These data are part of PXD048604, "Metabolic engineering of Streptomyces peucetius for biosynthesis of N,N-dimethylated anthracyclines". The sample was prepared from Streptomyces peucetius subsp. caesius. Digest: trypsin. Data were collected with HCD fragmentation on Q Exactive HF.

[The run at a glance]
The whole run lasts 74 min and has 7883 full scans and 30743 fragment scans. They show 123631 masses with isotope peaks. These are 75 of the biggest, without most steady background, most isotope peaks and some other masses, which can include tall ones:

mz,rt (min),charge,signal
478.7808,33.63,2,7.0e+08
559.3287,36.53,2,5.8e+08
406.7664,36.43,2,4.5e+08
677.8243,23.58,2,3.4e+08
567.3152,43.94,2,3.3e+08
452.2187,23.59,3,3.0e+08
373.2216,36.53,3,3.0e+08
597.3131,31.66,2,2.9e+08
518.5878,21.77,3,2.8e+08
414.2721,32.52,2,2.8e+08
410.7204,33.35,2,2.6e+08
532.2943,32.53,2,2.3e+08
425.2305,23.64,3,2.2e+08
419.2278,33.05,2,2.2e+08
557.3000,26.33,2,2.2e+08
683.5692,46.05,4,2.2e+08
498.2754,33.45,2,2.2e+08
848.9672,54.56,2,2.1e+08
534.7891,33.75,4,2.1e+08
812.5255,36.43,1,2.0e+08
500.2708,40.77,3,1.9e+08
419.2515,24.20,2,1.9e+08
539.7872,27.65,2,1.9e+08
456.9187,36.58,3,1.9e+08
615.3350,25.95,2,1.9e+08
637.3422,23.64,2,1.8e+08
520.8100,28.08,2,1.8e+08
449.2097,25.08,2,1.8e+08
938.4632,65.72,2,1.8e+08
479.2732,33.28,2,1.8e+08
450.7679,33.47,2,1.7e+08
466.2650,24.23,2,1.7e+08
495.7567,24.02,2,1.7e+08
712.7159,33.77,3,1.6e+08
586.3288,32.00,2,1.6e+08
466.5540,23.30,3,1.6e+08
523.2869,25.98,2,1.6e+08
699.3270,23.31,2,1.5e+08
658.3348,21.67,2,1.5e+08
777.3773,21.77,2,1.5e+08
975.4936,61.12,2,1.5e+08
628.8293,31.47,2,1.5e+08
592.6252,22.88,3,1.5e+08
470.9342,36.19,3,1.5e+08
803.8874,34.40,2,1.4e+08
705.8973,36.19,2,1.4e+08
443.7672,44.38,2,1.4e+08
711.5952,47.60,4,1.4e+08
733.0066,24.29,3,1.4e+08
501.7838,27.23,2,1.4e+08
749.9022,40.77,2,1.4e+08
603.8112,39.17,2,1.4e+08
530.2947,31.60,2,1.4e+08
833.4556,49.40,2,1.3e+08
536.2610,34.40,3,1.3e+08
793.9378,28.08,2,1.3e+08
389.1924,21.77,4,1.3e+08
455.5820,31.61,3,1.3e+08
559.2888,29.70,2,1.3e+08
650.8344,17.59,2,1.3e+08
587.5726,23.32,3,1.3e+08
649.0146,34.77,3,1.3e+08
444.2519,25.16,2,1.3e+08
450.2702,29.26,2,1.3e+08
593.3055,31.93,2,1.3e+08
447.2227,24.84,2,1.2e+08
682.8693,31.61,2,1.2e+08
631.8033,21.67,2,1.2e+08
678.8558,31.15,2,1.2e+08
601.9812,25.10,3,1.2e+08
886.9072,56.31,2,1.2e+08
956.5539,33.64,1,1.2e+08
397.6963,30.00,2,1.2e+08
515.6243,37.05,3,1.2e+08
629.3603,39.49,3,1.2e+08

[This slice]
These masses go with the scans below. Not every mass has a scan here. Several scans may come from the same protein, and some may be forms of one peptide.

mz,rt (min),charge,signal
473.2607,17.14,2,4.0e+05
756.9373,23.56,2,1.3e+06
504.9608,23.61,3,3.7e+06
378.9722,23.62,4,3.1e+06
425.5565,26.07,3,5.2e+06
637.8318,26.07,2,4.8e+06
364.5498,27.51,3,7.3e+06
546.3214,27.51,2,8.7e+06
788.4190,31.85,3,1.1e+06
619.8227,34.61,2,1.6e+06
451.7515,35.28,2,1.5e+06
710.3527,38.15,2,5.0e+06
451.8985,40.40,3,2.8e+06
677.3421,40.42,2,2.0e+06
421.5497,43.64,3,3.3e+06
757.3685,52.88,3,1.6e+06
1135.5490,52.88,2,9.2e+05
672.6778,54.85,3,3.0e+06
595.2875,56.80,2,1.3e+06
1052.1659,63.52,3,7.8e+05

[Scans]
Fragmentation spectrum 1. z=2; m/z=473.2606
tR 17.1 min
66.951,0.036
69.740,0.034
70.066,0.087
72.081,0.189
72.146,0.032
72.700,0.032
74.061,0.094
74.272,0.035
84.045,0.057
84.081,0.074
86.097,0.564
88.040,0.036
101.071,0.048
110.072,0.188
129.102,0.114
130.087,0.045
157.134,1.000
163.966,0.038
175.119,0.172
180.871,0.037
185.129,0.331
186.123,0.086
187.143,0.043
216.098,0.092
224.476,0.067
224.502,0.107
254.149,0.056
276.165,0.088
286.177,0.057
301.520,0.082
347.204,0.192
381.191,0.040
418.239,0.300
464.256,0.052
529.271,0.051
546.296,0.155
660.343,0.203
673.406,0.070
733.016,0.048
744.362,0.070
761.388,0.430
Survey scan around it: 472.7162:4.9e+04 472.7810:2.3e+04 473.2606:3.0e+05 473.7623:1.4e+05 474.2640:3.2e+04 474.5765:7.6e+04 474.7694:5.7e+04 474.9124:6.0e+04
Sequences that fit:
* AITNQAATR (prob. 99%)
Fragment matches: Imm-T = 74.061; Imm-Q-NH3 = 84.045; Imm-L/I = 86.097; Imm-Q = 101.071; a2+ = 157.134; y1+ = 175.119; b2+ = 185.129; int(TN) = 216.098; y2+ = 276.165; b3+ = 286.177; y3+ = 347.204; y7++ = 381.191; y4+ = 418.239; prec-H2O++ = 464.256; y5-NH3+ = 529.271; y5+ = 546.296; y6+ = 660.343; y7-NH3+ = 744.362; y7+ = 761.388

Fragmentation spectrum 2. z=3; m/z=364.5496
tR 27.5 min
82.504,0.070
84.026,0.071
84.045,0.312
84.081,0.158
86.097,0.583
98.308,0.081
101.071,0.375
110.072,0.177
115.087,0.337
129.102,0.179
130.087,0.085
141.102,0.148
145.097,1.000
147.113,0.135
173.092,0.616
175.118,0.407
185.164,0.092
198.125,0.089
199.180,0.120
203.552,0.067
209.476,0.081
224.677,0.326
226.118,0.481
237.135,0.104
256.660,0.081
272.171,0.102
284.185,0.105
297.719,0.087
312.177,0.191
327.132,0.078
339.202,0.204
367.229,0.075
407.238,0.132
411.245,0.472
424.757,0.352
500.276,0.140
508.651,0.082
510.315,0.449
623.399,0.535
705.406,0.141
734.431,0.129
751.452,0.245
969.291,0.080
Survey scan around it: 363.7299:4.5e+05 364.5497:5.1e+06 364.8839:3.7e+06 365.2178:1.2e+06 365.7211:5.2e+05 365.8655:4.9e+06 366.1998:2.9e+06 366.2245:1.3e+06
Sequences that fit:
* TAAPQLVVHR (prob. 99%)
Fragment matches: Imm-Q-NH3 = 84.045; Imm-L/I = 86.097; Imm-Q = 101.071; Imm-H = 110.072; a2+ = 145.097; b2+ = 173.092; y1+ = 175.118; b3-H2O+ = 226.118; int(VH) = 237.135; y2+ = 312.177; int(PQL) = 339.202; y3+ = 411.245; y7++ = 424.757; y4+ = 510.315; y5+ = 623.399; y6-NH3+ = 734.431; y6+ = 751.452

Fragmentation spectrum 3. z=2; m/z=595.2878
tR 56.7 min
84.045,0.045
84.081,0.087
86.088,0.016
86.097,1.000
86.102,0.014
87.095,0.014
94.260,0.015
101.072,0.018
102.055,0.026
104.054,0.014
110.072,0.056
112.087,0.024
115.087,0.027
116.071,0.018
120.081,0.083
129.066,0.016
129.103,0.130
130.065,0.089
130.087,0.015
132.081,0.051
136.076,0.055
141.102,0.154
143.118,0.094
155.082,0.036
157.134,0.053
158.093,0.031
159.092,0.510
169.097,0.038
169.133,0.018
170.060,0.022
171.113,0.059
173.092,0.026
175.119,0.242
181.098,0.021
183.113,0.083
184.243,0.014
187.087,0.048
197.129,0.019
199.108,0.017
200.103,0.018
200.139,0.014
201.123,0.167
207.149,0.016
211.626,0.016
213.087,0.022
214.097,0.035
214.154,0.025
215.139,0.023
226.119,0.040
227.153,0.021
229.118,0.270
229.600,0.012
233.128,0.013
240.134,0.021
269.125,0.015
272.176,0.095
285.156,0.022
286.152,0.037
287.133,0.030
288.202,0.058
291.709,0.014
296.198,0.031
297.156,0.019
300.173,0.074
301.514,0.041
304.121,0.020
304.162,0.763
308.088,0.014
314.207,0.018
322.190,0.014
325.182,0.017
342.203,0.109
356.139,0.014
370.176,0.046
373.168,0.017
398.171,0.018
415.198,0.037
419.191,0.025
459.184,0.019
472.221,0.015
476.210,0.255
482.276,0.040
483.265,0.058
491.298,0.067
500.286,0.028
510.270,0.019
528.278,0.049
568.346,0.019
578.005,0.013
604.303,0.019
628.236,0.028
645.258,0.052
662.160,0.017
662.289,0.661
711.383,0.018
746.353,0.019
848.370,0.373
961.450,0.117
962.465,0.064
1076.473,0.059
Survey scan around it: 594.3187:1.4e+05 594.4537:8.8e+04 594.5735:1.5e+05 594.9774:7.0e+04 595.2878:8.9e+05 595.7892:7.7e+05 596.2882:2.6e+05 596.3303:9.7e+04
Sequences that fit:
* LDLWWGDER (prob. 99%)
Fragment matches: Imm-E-H2O = 84.045; Imm-L/I = 86.097; Imm-E = 102.055; Imm-R-NH3 = 112.087; y1-NH3+ = 158.093; Imm-W = 159.092; y1+ = 175.119; a2+ = 201.123; b2+ = 229.118; y4-H2O++ = 229.600; int(LW-CO) = 272.176; y2-H2O+ = 286.152; y2-NH3+ = 287.133; int(LW) = 300.173; y2+ = 304.162; a3+ = 314.207; b3+ = 342.203; int(WW) = 373.168; int(DLW) = 415.198; y3+ = 419.191; y4-NH3+ = 459.184; y7-H2O++ = 472.221; y4+ = 476.210; a4+ = 500.286; b4-H2O+ = 510.270; b4+ = 528.278; y5-NH3+ = 645.258; y5+ = 662.289; y6+ = 848.370; y7+ = 961.450; y8+ = 1076.473

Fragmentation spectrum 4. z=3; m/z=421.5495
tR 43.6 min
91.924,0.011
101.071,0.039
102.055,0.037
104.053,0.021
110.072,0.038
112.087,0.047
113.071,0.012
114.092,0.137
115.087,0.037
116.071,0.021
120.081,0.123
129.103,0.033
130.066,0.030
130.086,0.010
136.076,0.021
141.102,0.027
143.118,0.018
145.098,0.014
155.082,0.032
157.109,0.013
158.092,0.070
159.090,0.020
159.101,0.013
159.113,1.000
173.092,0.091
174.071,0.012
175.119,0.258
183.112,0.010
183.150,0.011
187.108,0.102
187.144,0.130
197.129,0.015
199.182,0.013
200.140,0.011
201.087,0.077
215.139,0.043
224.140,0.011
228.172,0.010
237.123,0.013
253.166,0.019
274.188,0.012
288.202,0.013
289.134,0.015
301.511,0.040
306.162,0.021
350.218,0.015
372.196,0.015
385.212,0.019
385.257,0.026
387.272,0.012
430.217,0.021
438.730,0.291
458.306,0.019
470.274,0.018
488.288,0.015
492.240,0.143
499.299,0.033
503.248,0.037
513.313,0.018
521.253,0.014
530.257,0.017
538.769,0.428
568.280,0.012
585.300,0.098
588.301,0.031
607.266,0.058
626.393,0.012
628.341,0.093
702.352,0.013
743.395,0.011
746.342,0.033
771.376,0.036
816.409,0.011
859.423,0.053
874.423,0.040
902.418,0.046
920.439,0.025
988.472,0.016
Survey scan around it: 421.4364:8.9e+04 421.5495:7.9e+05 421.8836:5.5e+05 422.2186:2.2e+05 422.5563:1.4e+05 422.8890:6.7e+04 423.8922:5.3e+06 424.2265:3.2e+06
Sequences that fit:
* SVAELRDWMR (prob. 99%)
Fragment matches: Imm-E = 102.055; Imm-M = 104.053; Imm-R-NH3 = 112.087; y1-H2O+ = 157.109; y1-NH3+ = 158.092; Imm-W = 159.090; a2+ = 159.113; int(AE-CO) = 173.092; y1+ = 175.119; b2+ = 187.108; int(AE) = 201.087; y2-NH3+ = 289.134; y2+ = 306.162; y6-NH3++ = 430.217; y6++ = 438.730; int(AELR) = 470.274; y3+ = 492.240; y7++ = 503.248; y8-NH3++ = 530.257; y8++ = 538.769; y9++ = 588.301; y4+ = 607.266; y5-NH3+ = 746.342; y6-NH3+ = 859.423; y7-NH3+ = 988.472

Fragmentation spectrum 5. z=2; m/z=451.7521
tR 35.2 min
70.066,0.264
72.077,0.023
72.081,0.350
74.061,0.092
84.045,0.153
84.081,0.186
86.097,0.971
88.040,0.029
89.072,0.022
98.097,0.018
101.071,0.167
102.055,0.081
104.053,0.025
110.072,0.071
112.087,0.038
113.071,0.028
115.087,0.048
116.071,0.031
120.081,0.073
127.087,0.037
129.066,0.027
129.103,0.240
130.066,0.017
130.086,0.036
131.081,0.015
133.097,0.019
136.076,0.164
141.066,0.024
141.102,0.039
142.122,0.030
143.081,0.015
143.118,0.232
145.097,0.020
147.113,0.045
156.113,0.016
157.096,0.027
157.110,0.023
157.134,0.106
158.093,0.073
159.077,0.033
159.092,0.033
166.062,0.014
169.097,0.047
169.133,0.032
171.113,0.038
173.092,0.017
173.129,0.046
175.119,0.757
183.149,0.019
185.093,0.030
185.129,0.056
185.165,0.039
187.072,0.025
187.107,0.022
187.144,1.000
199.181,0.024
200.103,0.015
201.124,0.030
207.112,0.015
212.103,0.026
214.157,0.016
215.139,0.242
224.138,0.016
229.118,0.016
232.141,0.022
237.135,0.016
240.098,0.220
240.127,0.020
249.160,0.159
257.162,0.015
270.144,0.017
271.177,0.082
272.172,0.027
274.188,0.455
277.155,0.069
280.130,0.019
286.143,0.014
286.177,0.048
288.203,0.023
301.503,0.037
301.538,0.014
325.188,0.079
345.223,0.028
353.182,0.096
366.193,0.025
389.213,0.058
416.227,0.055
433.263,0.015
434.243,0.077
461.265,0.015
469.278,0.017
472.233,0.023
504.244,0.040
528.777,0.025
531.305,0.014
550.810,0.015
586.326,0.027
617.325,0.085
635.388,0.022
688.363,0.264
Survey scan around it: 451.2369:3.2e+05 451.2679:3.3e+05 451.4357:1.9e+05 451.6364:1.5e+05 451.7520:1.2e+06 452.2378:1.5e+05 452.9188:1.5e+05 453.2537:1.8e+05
Sequences that fit:
* TLALDDVR (prob. 99%)
Fragment matches: Imm-V = 72.081; a1+ = 74.061; Imm-L/I = 86.097; Imm-D = 88.040; Imm-R-NH3 = 112.087; y1-H2O+ = 157.110; int(LA-CO) = 157.134; y1-NH3+ = 158.093; y1+ = 175.119; int(LA) = 185.129; a2+ = 187.144; int(LD-CO) = 201.124; b2+ = 215.139; int(LD) = 229.118; y2-NH3+ = 257.162; y2+ = 274.188; b3+ = 286.177; y3+ = 389.213; y4+ = 504.244; y5+ = 617.325; y6+ = 688.363

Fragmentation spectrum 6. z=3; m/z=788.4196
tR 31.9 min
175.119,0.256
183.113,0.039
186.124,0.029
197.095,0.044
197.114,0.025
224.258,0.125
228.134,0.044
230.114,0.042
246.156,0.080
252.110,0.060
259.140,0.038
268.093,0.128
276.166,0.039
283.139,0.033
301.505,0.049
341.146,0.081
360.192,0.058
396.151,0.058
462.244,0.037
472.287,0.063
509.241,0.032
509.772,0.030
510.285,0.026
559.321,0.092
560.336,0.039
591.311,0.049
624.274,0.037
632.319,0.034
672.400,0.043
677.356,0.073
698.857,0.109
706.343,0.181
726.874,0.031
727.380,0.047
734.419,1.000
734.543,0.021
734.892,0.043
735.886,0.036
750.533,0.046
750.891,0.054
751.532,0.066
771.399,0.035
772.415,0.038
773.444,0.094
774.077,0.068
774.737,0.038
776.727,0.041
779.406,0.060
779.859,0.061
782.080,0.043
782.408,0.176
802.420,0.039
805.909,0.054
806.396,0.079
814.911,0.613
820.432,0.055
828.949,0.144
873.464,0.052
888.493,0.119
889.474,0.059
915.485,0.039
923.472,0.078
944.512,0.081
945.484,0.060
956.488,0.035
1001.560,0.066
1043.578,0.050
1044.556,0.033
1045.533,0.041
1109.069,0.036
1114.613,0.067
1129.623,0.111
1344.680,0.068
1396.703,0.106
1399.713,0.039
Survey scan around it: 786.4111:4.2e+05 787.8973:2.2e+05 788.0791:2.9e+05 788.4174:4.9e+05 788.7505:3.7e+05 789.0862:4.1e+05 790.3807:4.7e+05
Sequences that fit:
* KGYIEDRRPNANVDPYVVTR at M+1 (prob. 90%)
Fragment matches: y1+ = 175.119; b2+ = 186.124; y2-NH3+ = 259.140; y2+ = 276.166; int(PNA) = 283.139; int(PYV) = 360.192; b8++ = 509.772; b5+ = 591.311; b12-H2O++ = 698.857; b6+ = 706.343; y6+ = 734.419; y13++ = 750.891; prec-H2O+++ = 782.080; prec-NH3+++ = 782.408; b14-H2O++ = 805.909; b14-NH3++ = 806.396; b14++ = 814.911; y14-NH3++ = 820.432; y14++ = 828.949; y9-H2O+ = 1044.556; y9-NH3+ = 1045.533; y12+ = 1344.680; b12-H2O+ = 1396.703

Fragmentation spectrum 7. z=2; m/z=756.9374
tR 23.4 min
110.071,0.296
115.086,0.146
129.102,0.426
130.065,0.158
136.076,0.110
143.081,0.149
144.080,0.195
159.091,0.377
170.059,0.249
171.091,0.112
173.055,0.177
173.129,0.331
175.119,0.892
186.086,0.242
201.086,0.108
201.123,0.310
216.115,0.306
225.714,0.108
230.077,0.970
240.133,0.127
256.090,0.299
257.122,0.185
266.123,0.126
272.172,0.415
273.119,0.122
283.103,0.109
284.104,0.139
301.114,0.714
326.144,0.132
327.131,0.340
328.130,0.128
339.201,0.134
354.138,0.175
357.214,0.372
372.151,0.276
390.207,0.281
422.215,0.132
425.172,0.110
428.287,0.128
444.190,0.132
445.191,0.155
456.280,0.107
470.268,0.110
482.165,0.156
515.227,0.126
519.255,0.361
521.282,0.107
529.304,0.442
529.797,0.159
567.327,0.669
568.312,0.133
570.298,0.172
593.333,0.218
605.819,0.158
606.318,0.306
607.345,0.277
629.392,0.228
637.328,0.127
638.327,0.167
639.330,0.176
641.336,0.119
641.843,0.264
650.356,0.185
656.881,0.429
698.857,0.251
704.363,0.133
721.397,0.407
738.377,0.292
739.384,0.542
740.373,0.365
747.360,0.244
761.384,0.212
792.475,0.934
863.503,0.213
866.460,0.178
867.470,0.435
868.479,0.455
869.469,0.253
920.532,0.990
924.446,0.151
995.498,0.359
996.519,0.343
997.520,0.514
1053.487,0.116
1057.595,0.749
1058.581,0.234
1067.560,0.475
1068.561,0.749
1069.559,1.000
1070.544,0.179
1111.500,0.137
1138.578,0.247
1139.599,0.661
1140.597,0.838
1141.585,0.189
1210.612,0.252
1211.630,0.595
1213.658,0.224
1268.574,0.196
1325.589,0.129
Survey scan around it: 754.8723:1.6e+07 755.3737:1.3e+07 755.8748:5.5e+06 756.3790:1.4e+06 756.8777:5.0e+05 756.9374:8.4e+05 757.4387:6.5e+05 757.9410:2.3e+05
Sequences that fit:
* TVVGVHGAPKPPPTR (prob. 99%)
Fragment matches: Imm-H = 110.071; a2+ = 173.129; y1+ = 175.119; b2+ = 201.123; int(HGA) = 266.123; b4-H2O+ = 339.201; b4+ = 357.214; a5+ = 428.287; b5+ = 456.280; y4+ = 470.268; y10++ = 529.304; y5+ = 567.327; b6+ = 593.333; y12++ = 607.345; b7+ = 650.356; y13++ = 656.881; b8+ = 721.397; y7+ = 792.475; y8+ = 863.503; y9+ = 920.532; y10+ = 1057.595; y12+ = 1213.658

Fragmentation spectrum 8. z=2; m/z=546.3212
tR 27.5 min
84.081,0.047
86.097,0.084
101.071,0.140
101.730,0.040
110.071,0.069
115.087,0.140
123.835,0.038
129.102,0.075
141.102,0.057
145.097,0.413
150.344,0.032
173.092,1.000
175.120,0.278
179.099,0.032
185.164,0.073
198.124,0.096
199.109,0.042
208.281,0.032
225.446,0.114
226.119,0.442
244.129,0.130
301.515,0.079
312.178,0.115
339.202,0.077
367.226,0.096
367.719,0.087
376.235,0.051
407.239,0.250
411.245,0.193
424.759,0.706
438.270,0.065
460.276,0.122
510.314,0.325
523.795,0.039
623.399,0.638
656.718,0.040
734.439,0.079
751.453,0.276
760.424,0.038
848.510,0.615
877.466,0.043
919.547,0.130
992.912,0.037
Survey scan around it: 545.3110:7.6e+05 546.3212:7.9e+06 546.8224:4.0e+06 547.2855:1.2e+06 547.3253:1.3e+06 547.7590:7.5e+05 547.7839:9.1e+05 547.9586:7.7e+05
Same neutral mass as scan 2, at another charge and at about the same time. The peaks in common include that scan's b2+, y1+, y2+, y3+, y4+, y5+, y6+ and y7++.
Sequences that fit:
* TAAPQLVVHR (prob. 99%)
Fragment matches: Imm-L/I = 86.097; Imm-Q = 101.071; Imm-H = 110.071; a2+ = 145.097; b2+ = 173.092; y1+ = 175.120; b3-H2O+ = 226.119; b3+ = 244.129; y2+ = 312.178; int(PQL) = 339.202; y6-NH3++ = 367.719; y6++ = 376.235; y3+ = 411.245; y7++ = 424.759; int(PQLV) = 438.270; y8++ = 460.276; y4+ = 510.314; y5+ = 623.399; y6+ = 751.453; y7+ = 848.510; y8+ = 919.547

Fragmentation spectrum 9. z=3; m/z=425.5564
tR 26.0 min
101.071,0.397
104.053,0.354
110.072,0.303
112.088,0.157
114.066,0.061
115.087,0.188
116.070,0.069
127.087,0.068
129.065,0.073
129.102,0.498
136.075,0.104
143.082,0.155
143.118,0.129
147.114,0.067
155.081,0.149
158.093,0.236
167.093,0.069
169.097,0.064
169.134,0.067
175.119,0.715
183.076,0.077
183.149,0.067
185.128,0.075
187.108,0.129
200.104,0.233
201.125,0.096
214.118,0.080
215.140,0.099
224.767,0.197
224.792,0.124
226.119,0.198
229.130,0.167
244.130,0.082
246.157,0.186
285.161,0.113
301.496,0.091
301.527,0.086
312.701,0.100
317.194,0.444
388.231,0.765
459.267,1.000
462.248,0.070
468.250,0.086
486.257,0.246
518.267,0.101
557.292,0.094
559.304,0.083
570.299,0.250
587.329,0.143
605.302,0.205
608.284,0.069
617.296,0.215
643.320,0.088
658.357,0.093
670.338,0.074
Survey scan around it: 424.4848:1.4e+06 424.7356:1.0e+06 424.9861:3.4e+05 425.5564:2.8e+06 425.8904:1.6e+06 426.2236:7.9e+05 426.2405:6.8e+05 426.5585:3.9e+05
Sequences that fit:
* DKELMAQAAAAR (prob. 98%)
Fragment matches: Imm-Q = 101.071; Imm-M = 104.053; Imm-R-NH3 = 112.088; int(AA-CO) = 115.087; int(AA) = 143.082; y1-NH3+ = 158.093; y1+ = 175.119; int(AQ) = 200.104; int(AAA) = 214.118; b2-H2O+ = 226.119; y2-NH3+ = 229.130; b2+ = 244.130; y2+ = 246.157; y3+ = 317.194; y4+ = 388.231; y5+ = 459.267; b4-H2O+ = 468.250; b4+ = 486.257; y6-NH3+ = 570.299; y6+ = 587.329; b5+ = 617.296; y7+ = 658.357

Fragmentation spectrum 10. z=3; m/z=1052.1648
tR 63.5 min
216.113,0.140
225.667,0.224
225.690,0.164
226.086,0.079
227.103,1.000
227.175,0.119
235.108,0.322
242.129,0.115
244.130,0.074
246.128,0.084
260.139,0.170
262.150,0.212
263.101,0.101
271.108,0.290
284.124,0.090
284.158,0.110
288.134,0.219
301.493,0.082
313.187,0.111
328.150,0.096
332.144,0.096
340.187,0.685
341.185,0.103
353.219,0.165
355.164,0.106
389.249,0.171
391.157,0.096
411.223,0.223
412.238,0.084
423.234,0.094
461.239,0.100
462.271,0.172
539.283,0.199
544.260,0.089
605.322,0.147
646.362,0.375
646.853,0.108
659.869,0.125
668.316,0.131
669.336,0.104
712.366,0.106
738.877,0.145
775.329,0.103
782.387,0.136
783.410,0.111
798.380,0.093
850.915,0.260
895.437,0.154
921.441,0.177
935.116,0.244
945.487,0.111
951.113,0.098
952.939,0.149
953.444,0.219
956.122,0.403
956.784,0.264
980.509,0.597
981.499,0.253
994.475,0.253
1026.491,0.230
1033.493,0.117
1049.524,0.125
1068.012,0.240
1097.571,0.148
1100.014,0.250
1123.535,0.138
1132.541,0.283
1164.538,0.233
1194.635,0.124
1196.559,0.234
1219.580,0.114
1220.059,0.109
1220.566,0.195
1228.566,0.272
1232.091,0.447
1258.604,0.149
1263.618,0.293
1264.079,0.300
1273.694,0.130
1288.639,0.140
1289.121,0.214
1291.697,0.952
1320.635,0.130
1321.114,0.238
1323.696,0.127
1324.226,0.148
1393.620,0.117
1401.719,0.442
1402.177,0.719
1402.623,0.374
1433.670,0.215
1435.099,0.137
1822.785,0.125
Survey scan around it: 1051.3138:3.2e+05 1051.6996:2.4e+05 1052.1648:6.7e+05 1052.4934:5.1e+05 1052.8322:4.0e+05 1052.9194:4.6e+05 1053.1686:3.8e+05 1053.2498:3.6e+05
Sequences that fit:
* WTPELAQEFFGM(ox)HSGRPADFVESELTR at M+1 (prob. 99%)
Fragment matches: a2+ = 260.139; int(PAD) = 284.124; b2+ = 288.134; int(LAQ) = 313.187; int(TPE) = 328.150; int(PEL) = 340.187; y3+ = 389.249; int(PELA) = 411.223; int(PELAQ) = 539.283; y5+ = 605.322; y13++ = 738.877; y14++ = 782.387; y15++ = 850.915; y17++ = 952.939; y17++ isotope = 953.444; y25+++ = 956.122; y8+ = 980.509; y18-CH4SO++ = 994.475; y18++ = 1026.491; y19-CH4SO++ = 1068.012; y19++ = 1100.014; y20-CH4SO++ = 1132.541; y20++ = 1164.538; y21-CH4SO++ = 1196.559; y21-NH3++ = 1220.059; y21-NH3++ isotope = 1220.566; y21++ = 1228.566; y22-CH4SO++ = 1232.091; y11+ = 1263.618; y22++ = 1264.079; y23++ = 1320.635; y12-H2O+ = 1401.719; y25++ = 1433.670

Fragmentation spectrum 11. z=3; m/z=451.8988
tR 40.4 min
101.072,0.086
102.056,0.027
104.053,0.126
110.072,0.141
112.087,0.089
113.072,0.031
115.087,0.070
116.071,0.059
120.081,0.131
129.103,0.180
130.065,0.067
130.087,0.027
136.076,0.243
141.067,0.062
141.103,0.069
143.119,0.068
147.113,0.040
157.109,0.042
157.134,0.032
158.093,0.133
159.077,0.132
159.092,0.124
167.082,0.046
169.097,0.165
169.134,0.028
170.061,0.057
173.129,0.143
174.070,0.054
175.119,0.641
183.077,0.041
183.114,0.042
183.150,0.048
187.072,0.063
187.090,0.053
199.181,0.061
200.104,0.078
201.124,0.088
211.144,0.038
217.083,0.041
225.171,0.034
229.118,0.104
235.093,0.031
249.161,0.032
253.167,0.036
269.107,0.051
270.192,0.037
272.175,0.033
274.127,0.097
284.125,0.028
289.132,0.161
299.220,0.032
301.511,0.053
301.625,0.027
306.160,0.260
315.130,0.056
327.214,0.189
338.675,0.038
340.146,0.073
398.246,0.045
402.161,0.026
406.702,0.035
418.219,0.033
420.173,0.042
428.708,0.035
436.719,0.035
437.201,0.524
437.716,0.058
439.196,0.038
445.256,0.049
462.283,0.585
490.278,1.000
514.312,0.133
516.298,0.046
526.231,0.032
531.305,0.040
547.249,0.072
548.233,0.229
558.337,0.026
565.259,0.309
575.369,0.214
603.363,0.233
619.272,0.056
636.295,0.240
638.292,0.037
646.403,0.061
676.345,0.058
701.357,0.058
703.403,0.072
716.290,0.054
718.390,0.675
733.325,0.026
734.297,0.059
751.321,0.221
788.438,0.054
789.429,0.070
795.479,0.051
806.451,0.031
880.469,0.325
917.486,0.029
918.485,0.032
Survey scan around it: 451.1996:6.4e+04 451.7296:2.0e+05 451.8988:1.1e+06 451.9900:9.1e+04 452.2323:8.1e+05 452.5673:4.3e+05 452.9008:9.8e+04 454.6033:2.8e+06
Sequences that fit:
* RLGYLDAQMMR (prob. 99%)
Fragment matches: Imm-Q = 101.072; Imm-M = 104.053; Imm-R-NH3 = 112.087; Imm-Y = 136.076; y1-H2O+ = 157.109; y1-NH3+ = 158.093; int(DA-CO) = 159.077; y1+ = 175.119; int(DA) = 187.072; int(AQ) = 200.104; int(LD-CO) = 201.124; int(LD) = 229.118; b2-NH3+ = 253.167; b2+ = 270.192; y2-NH3+ = 289.132; a3+ = 299.220; y2+ = 306.160; int(DAQ) = 315.130; b3+ = 327.214; y3-NH3+ = 420.173; y3+ = 437.201; a4+ = 462.283; b4+ = 490.278; y4-H2O+ = 547.249; y4-NH3+ = 548.233; y4+ = 565.259; a5+ = 575.369; b5+ = 603.363; y5-NH3+ = 619.272; y5+ = 636.295; b6-NH3+ = 701.357; b6+ = 718.390; y6-NH3+ = 734.297; y6+ = 751.321; b7+ = 789.429; b8+ = 917.486; b8+ isotope = 918.485

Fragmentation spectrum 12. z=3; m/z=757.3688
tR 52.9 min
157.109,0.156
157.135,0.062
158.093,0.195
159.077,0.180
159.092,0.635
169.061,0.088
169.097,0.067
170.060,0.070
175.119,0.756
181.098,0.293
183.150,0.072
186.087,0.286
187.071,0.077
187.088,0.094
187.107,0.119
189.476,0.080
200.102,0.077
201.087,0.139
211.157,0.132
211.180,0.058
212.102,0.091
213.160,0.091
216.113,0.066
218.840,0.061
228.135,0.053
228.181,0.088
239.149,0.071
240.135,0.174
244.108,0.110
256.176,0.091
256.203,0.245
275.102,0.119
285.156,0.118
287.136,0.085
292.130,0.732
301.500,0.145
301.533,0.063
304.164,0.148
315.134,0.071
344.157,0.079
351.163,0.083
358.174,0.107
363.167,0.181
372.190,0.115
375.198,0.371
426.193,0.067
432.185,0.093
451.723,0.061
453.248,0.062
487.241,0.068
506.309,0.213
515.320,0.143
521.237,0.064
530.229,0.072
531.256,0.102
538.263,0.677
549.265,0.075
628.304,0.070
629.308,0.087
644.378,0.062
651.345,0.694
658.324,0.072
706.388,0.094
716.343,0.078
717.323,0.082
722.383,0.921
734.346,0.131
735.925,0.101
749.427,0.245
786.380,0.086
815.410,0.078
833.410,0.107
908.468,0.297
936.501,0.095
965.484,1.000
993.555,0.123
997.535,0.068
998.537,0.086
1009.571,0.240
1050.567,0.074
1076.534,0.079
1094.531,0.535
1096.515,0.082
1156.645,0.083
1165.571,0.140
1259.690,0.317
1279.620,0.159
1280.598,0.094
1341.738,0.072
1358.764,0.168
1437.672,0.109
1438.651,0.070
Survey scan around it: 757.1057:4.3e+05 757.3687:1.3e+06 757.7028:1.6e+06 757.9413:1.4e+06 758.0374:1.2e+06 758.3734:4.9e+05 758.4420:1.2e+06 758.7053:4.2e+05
Sequences that fit:
* YQASVGQVSANAEGWALYAER (prob. 99%)
Fragment matches: y1-H2O+ = 157.109; y1-NH3+ = 158.093; int(AS) = 159.077; Imm-W = 159.092; int(EG-H2O) = 169.061; int(SV-H2O) = 169.097; y1+ = 175.119; int(GQ) = 186.087; int(EG) = 187.071; int(GQ) isotope = 187.088; int(SV) = 187.107; int(QA) = 200.102; int(AE) = 201.087; int(GW-CO) = 216.113; int(QV) = 228.135; int(GW) = 244.108; b2-NH3+ = 275.102; int(VGQ) = 285.156; y2-NH3+ = 287.136; b2+ = 292.130; y2+ = 304.164; int(SANA) = 344.157; y3-NH3+ = 358.174; b3+ = 363.167; int(SVGQ) = 372.190; y3+ = 375.198; b4-H2O+ = 432.185; y4-NH3+ = 521.237; b5-H2O+ = 531.256; y4+ = 538.263; b5+ = 549.265; y5+ = 651.345; b7-H2O+ = 716.343; b7-NH3+ = 717.323; y6+ = 722.383; b7+ = 734.346; b8-H2O+ = 815.410; b8+ = 833.410; y7+ = 908.468; y8+ = 965.484; y9-H2O+ = 1076.534; y9+ = 1094.531; y10+ = 1165.571; y11+ = 1279.620; y13+ = 1437.672

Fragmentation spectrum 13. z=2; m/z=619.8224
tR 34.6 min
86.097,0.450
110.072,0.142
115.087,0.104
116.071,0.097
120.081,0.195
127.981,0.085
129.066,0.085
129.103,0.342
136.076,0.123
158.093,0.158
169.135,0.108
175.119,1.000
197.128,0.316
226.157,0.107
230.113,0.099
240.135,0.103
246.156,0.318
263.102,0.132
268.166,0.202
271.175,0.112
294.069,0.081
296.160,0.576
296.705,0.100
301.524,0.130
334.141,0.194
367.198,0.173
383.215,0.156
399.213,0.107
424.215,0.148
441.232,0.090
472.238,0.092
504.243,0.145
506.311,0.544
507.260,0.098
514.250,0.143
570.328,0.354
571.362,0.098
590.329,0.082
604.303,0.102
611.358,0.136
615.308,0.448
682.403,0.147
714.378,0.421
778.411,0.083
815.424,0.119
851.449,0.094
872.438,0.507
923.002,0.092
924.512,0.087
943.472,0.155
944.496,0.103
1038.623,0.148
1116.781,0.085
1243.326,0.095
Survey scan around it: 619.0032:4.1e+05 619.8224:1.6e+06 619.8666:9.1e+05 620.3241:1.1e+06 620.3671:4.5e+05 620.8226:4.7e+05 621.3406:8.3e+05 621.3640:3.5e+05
Sequences that fit:
* (pyro)-QIAAGTVTMHAR (prob. 99%)
Fragment matches: Imm-L/I = 86.097; Imm-H = 110.072; int(AG) = 129.066; y1-NH3+ = 158.093; y1+ = 175.119; a2+ = 197.128; int(AGT) = 230.113; y2+ = 246.156; a3+ = 268.166; b3+ = 296.160; b4+ = 367.198; y3+ = 383.215; y7-H2O++ = 399.213; b5+ = 424.215; y9++ = 472.238; b6-H2O+ = 507.260; y4+ = 514.250; y5+ = 615.308; y6+ = 714.378; y7+ = 815.424; y8+ = 872.438; y9+ = 943.472

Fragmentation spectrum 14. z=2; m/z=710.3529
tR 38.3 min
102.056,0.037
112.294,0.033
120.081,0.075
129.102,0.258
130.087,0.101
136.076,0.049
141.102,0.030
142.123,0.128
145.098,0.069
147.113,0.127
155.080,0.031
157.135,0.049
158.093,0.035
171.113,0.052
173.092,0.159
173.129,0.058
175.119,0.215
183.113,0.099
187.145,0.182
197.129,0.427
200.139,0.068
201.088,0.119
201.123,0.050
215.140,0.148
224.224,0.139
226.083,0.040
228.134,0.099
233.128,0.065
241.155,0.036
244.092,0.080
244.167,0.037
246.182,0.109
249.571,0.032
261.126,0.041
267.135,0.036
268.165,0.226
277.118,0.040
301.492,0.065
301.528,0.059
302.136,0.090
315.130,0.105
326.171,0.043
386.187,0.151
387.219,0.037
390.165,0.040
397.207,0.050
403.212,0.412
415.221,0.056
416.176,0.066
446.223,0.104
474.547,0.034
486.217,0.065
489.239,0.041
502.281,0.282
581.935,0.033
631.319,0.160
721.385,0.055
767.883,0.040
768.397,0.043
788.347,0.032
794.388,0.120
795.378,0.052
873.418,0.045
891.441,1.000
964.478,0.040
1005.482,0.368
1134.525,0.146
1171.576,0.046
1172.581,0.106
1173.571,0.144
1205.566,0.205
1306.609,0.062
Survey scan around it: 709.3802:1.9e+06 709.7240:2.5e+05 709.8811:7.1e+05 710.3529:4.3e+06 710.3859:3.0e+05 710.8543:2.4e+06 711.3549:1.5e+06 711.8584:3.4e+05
Sequences that fit:
* ITAENPYEVPMR (prob. 99%)
Fragment matches: Imm-E = 102.056; Imm-Y = 136.076; int(TA-CO) = 145.098; int(TA-H2O) = 155.080; y1-NH3+ = 158.093; int(TA) = 173.092; y1+ = 175.119; a2+ = 187.145; b2-H2O+ = 197.129; int(AE) = 201.088; b2+ = 215.140; int(EN-H2O) = 226.083; int(PY-CO) = 233.128; int(EN) = 244.092; int(PY) = 261.126; b3-H2O+ = 268.165; int(TAE) = 302.136; int(AEN) = 315.130; int(EVP) = 326.171; y3-NH3+ = 386.187; int(PYE) = 390.165; b4-H2O+ = 397.207; y3+ = 403.212; b4+ = 415.221; int(TAEN) = 416.176; y7++ = 446.223; y4+ = 502.281; y5+ = 631.319; y6+ = 794.388; y7+ = 891.441; y8+ = 1005.482; y9+ = 1134.525; y10+ = 1205.566; y11+ = 1306.609

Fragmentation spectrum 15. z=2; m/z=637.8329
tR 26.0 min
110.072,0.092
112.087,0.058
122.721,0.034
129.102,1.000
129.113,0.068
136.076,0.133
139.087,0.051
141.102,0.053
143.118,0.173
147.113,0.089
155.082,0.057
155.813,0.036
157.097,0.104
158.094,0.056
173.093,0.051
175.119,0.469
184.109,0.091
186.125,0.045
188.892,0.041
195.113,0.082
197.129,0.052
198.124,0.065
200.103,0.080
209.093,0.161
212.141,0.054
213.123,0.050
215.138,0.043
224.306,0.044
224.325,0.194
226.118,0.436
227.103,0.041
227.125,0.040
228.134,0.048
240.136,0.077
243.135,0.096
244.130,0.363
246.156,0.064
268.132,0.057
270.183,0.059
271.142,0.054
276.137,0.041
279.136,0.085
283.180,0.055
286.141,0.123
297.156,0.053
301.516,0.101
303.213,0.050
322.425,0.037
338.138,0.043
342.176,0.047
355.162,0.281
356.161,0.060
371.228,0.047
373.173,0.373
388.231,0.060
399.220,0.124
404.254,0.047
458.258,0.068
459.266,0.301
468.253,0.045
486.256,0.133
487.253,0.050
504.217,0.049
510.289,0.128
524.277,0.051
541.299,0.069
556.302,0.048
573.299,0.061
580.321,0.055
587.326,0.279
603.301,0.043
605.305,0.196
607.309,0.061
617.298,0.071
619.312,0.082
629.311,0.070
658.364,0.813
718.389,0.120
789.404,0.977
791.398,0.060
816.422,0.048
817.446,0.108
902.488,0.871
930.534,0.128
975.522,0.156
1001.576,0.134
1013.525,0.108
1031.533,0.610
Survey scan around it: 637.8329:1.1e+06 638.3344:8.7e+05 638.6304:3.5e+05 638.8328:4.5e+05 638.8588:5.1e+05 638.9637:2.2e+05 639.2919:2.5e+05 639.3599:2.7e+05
Same neutral mass as scan 9, in a different charge state and at about the same time. The peaks in common include that scan's b4+, b5+, y1+, y2+, y4+, y5+, y6+ and y7+.
Sequences that fit:
* DKELMAQAAAAR (prob. 99%)
Fragment matches: Imm-R-NH3 = 112.087; Imm-R = 129.113; y1-NH3+ = 158.094; y1+ = 175.119; int(AQ) = 200.103; int(EL-CO) = 215.138; b2-H2O+ = 226.118; b2-NH3+ = 227.103; int(EL) = 243.135; b2+ = 244.130; y2+ = 246.156; int(AQA) = 271.142; int(AQAA) = 342.176; b3-H2O+ = 355.162; int(KEL) = 371.228; b3+ = 373.173; y4+ = 388.231; a4+ = 458.258; y5+ = 459.266; b4+ = 486.256; y11++ = 580.321; y6+ = 587.326; b5+ = 617.298; prec-NH3++ = 629.311; y7+ = 658.364; y8+ = 789.404; y9+ = 902.488; y10-H2O+ = 1013.525; y10+ = 1031.533

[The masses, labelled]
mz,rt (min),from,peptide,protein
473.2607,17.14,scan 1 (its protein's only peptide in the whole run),AITNQAATR,Secreted protein (A0ABY6IEI7) (rests on one peptide)
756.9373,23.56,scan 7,TVVGVHGAPKPPPTR,pgl
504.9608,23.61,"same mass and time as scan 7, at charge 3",TVVGVHGAPKPPPTR,pgl
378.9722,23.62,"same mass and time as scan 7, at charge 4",TVVGVHGAPKPPPTR,pgl
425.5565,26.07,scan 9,DKELMAQAAAAR,pgl
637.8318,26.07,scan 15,DKELMAQAAAAR,pgl
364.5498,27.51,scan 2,TAAPQLVVHR,pgl
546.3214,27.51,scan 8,TAAPQLVVHR,pgl
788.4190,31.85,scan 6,KGYIEDRRPNANVDPYVVTR at M+1,-
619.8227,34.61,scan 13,(pyro)-QIAAGTVTMHAR,Fumarate reductase/succinate dehydrogenase flavoprotein subunit (A0ABY6IG16)
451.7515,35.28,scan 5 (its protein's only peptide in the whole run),TLALDDVR,DUF4429 domain-containing protein (A0ABY6I5I5) (rests on one peptide)
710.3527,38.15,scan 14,ITAENPYEVPMR,Fumarate reductase/succinate dehydrogenase flavoprotein subunit (A0ABY6IG16)
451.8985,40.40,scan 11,RLGYLDAQMMR,DUF885 domain-containing protein (A0ABY6I1W2)
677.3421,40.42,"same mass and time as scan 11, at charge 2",RLGYLDAQMMR,DUF885 domain-containing protein (A0ABY6I1W2)
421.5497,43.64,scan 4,SVAELRDWMR,DUF885 domain-containing protein (A0ABY6I1W2)
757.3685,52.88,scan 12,YQASVGQVSANAEGWALYAER,DUF885 domain-containing protein (A0ABY6I1W2)
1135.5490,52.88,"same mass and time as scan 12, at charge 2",YQASVGQVSANAEGWALYAER,DUF885 domain-containing protein (A0ABY6I1W2)
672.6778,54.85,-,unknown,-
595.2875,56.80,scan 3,LDLWWGDER,pgl
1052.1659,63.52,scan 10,WTPELAQEFFGM(ox)HSGRPADFVESELTR at M+1,DUF885 domain-containing protein (A0ABY6I1W2)

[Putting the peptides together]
- Scans 2, 3, 7, 8, 9 and 15: 4 peptides of 6-phosphogluconolactonase (pgl, A0ABY6I3N1). These scans cover residues 2-23, 69-77 and 175-189 of its 261 residues.
- Scans 4, 10, 11 and 12: 4 peptides of DUF885 domain-containing protein (OGH68_04940, A0ABY6I1W2). These scans cover residues 210-219, 404-424, 438-448 and 476-502 of its 562 residues.
- Scans 13 and 14: 2 peptides of Fumarate reductase/succinate dehydrogenase flavoprotein subunit (OGH68_33750, A0ABY6IG16). These scans cover residues 187-198 and 394-405 of its 647 residues.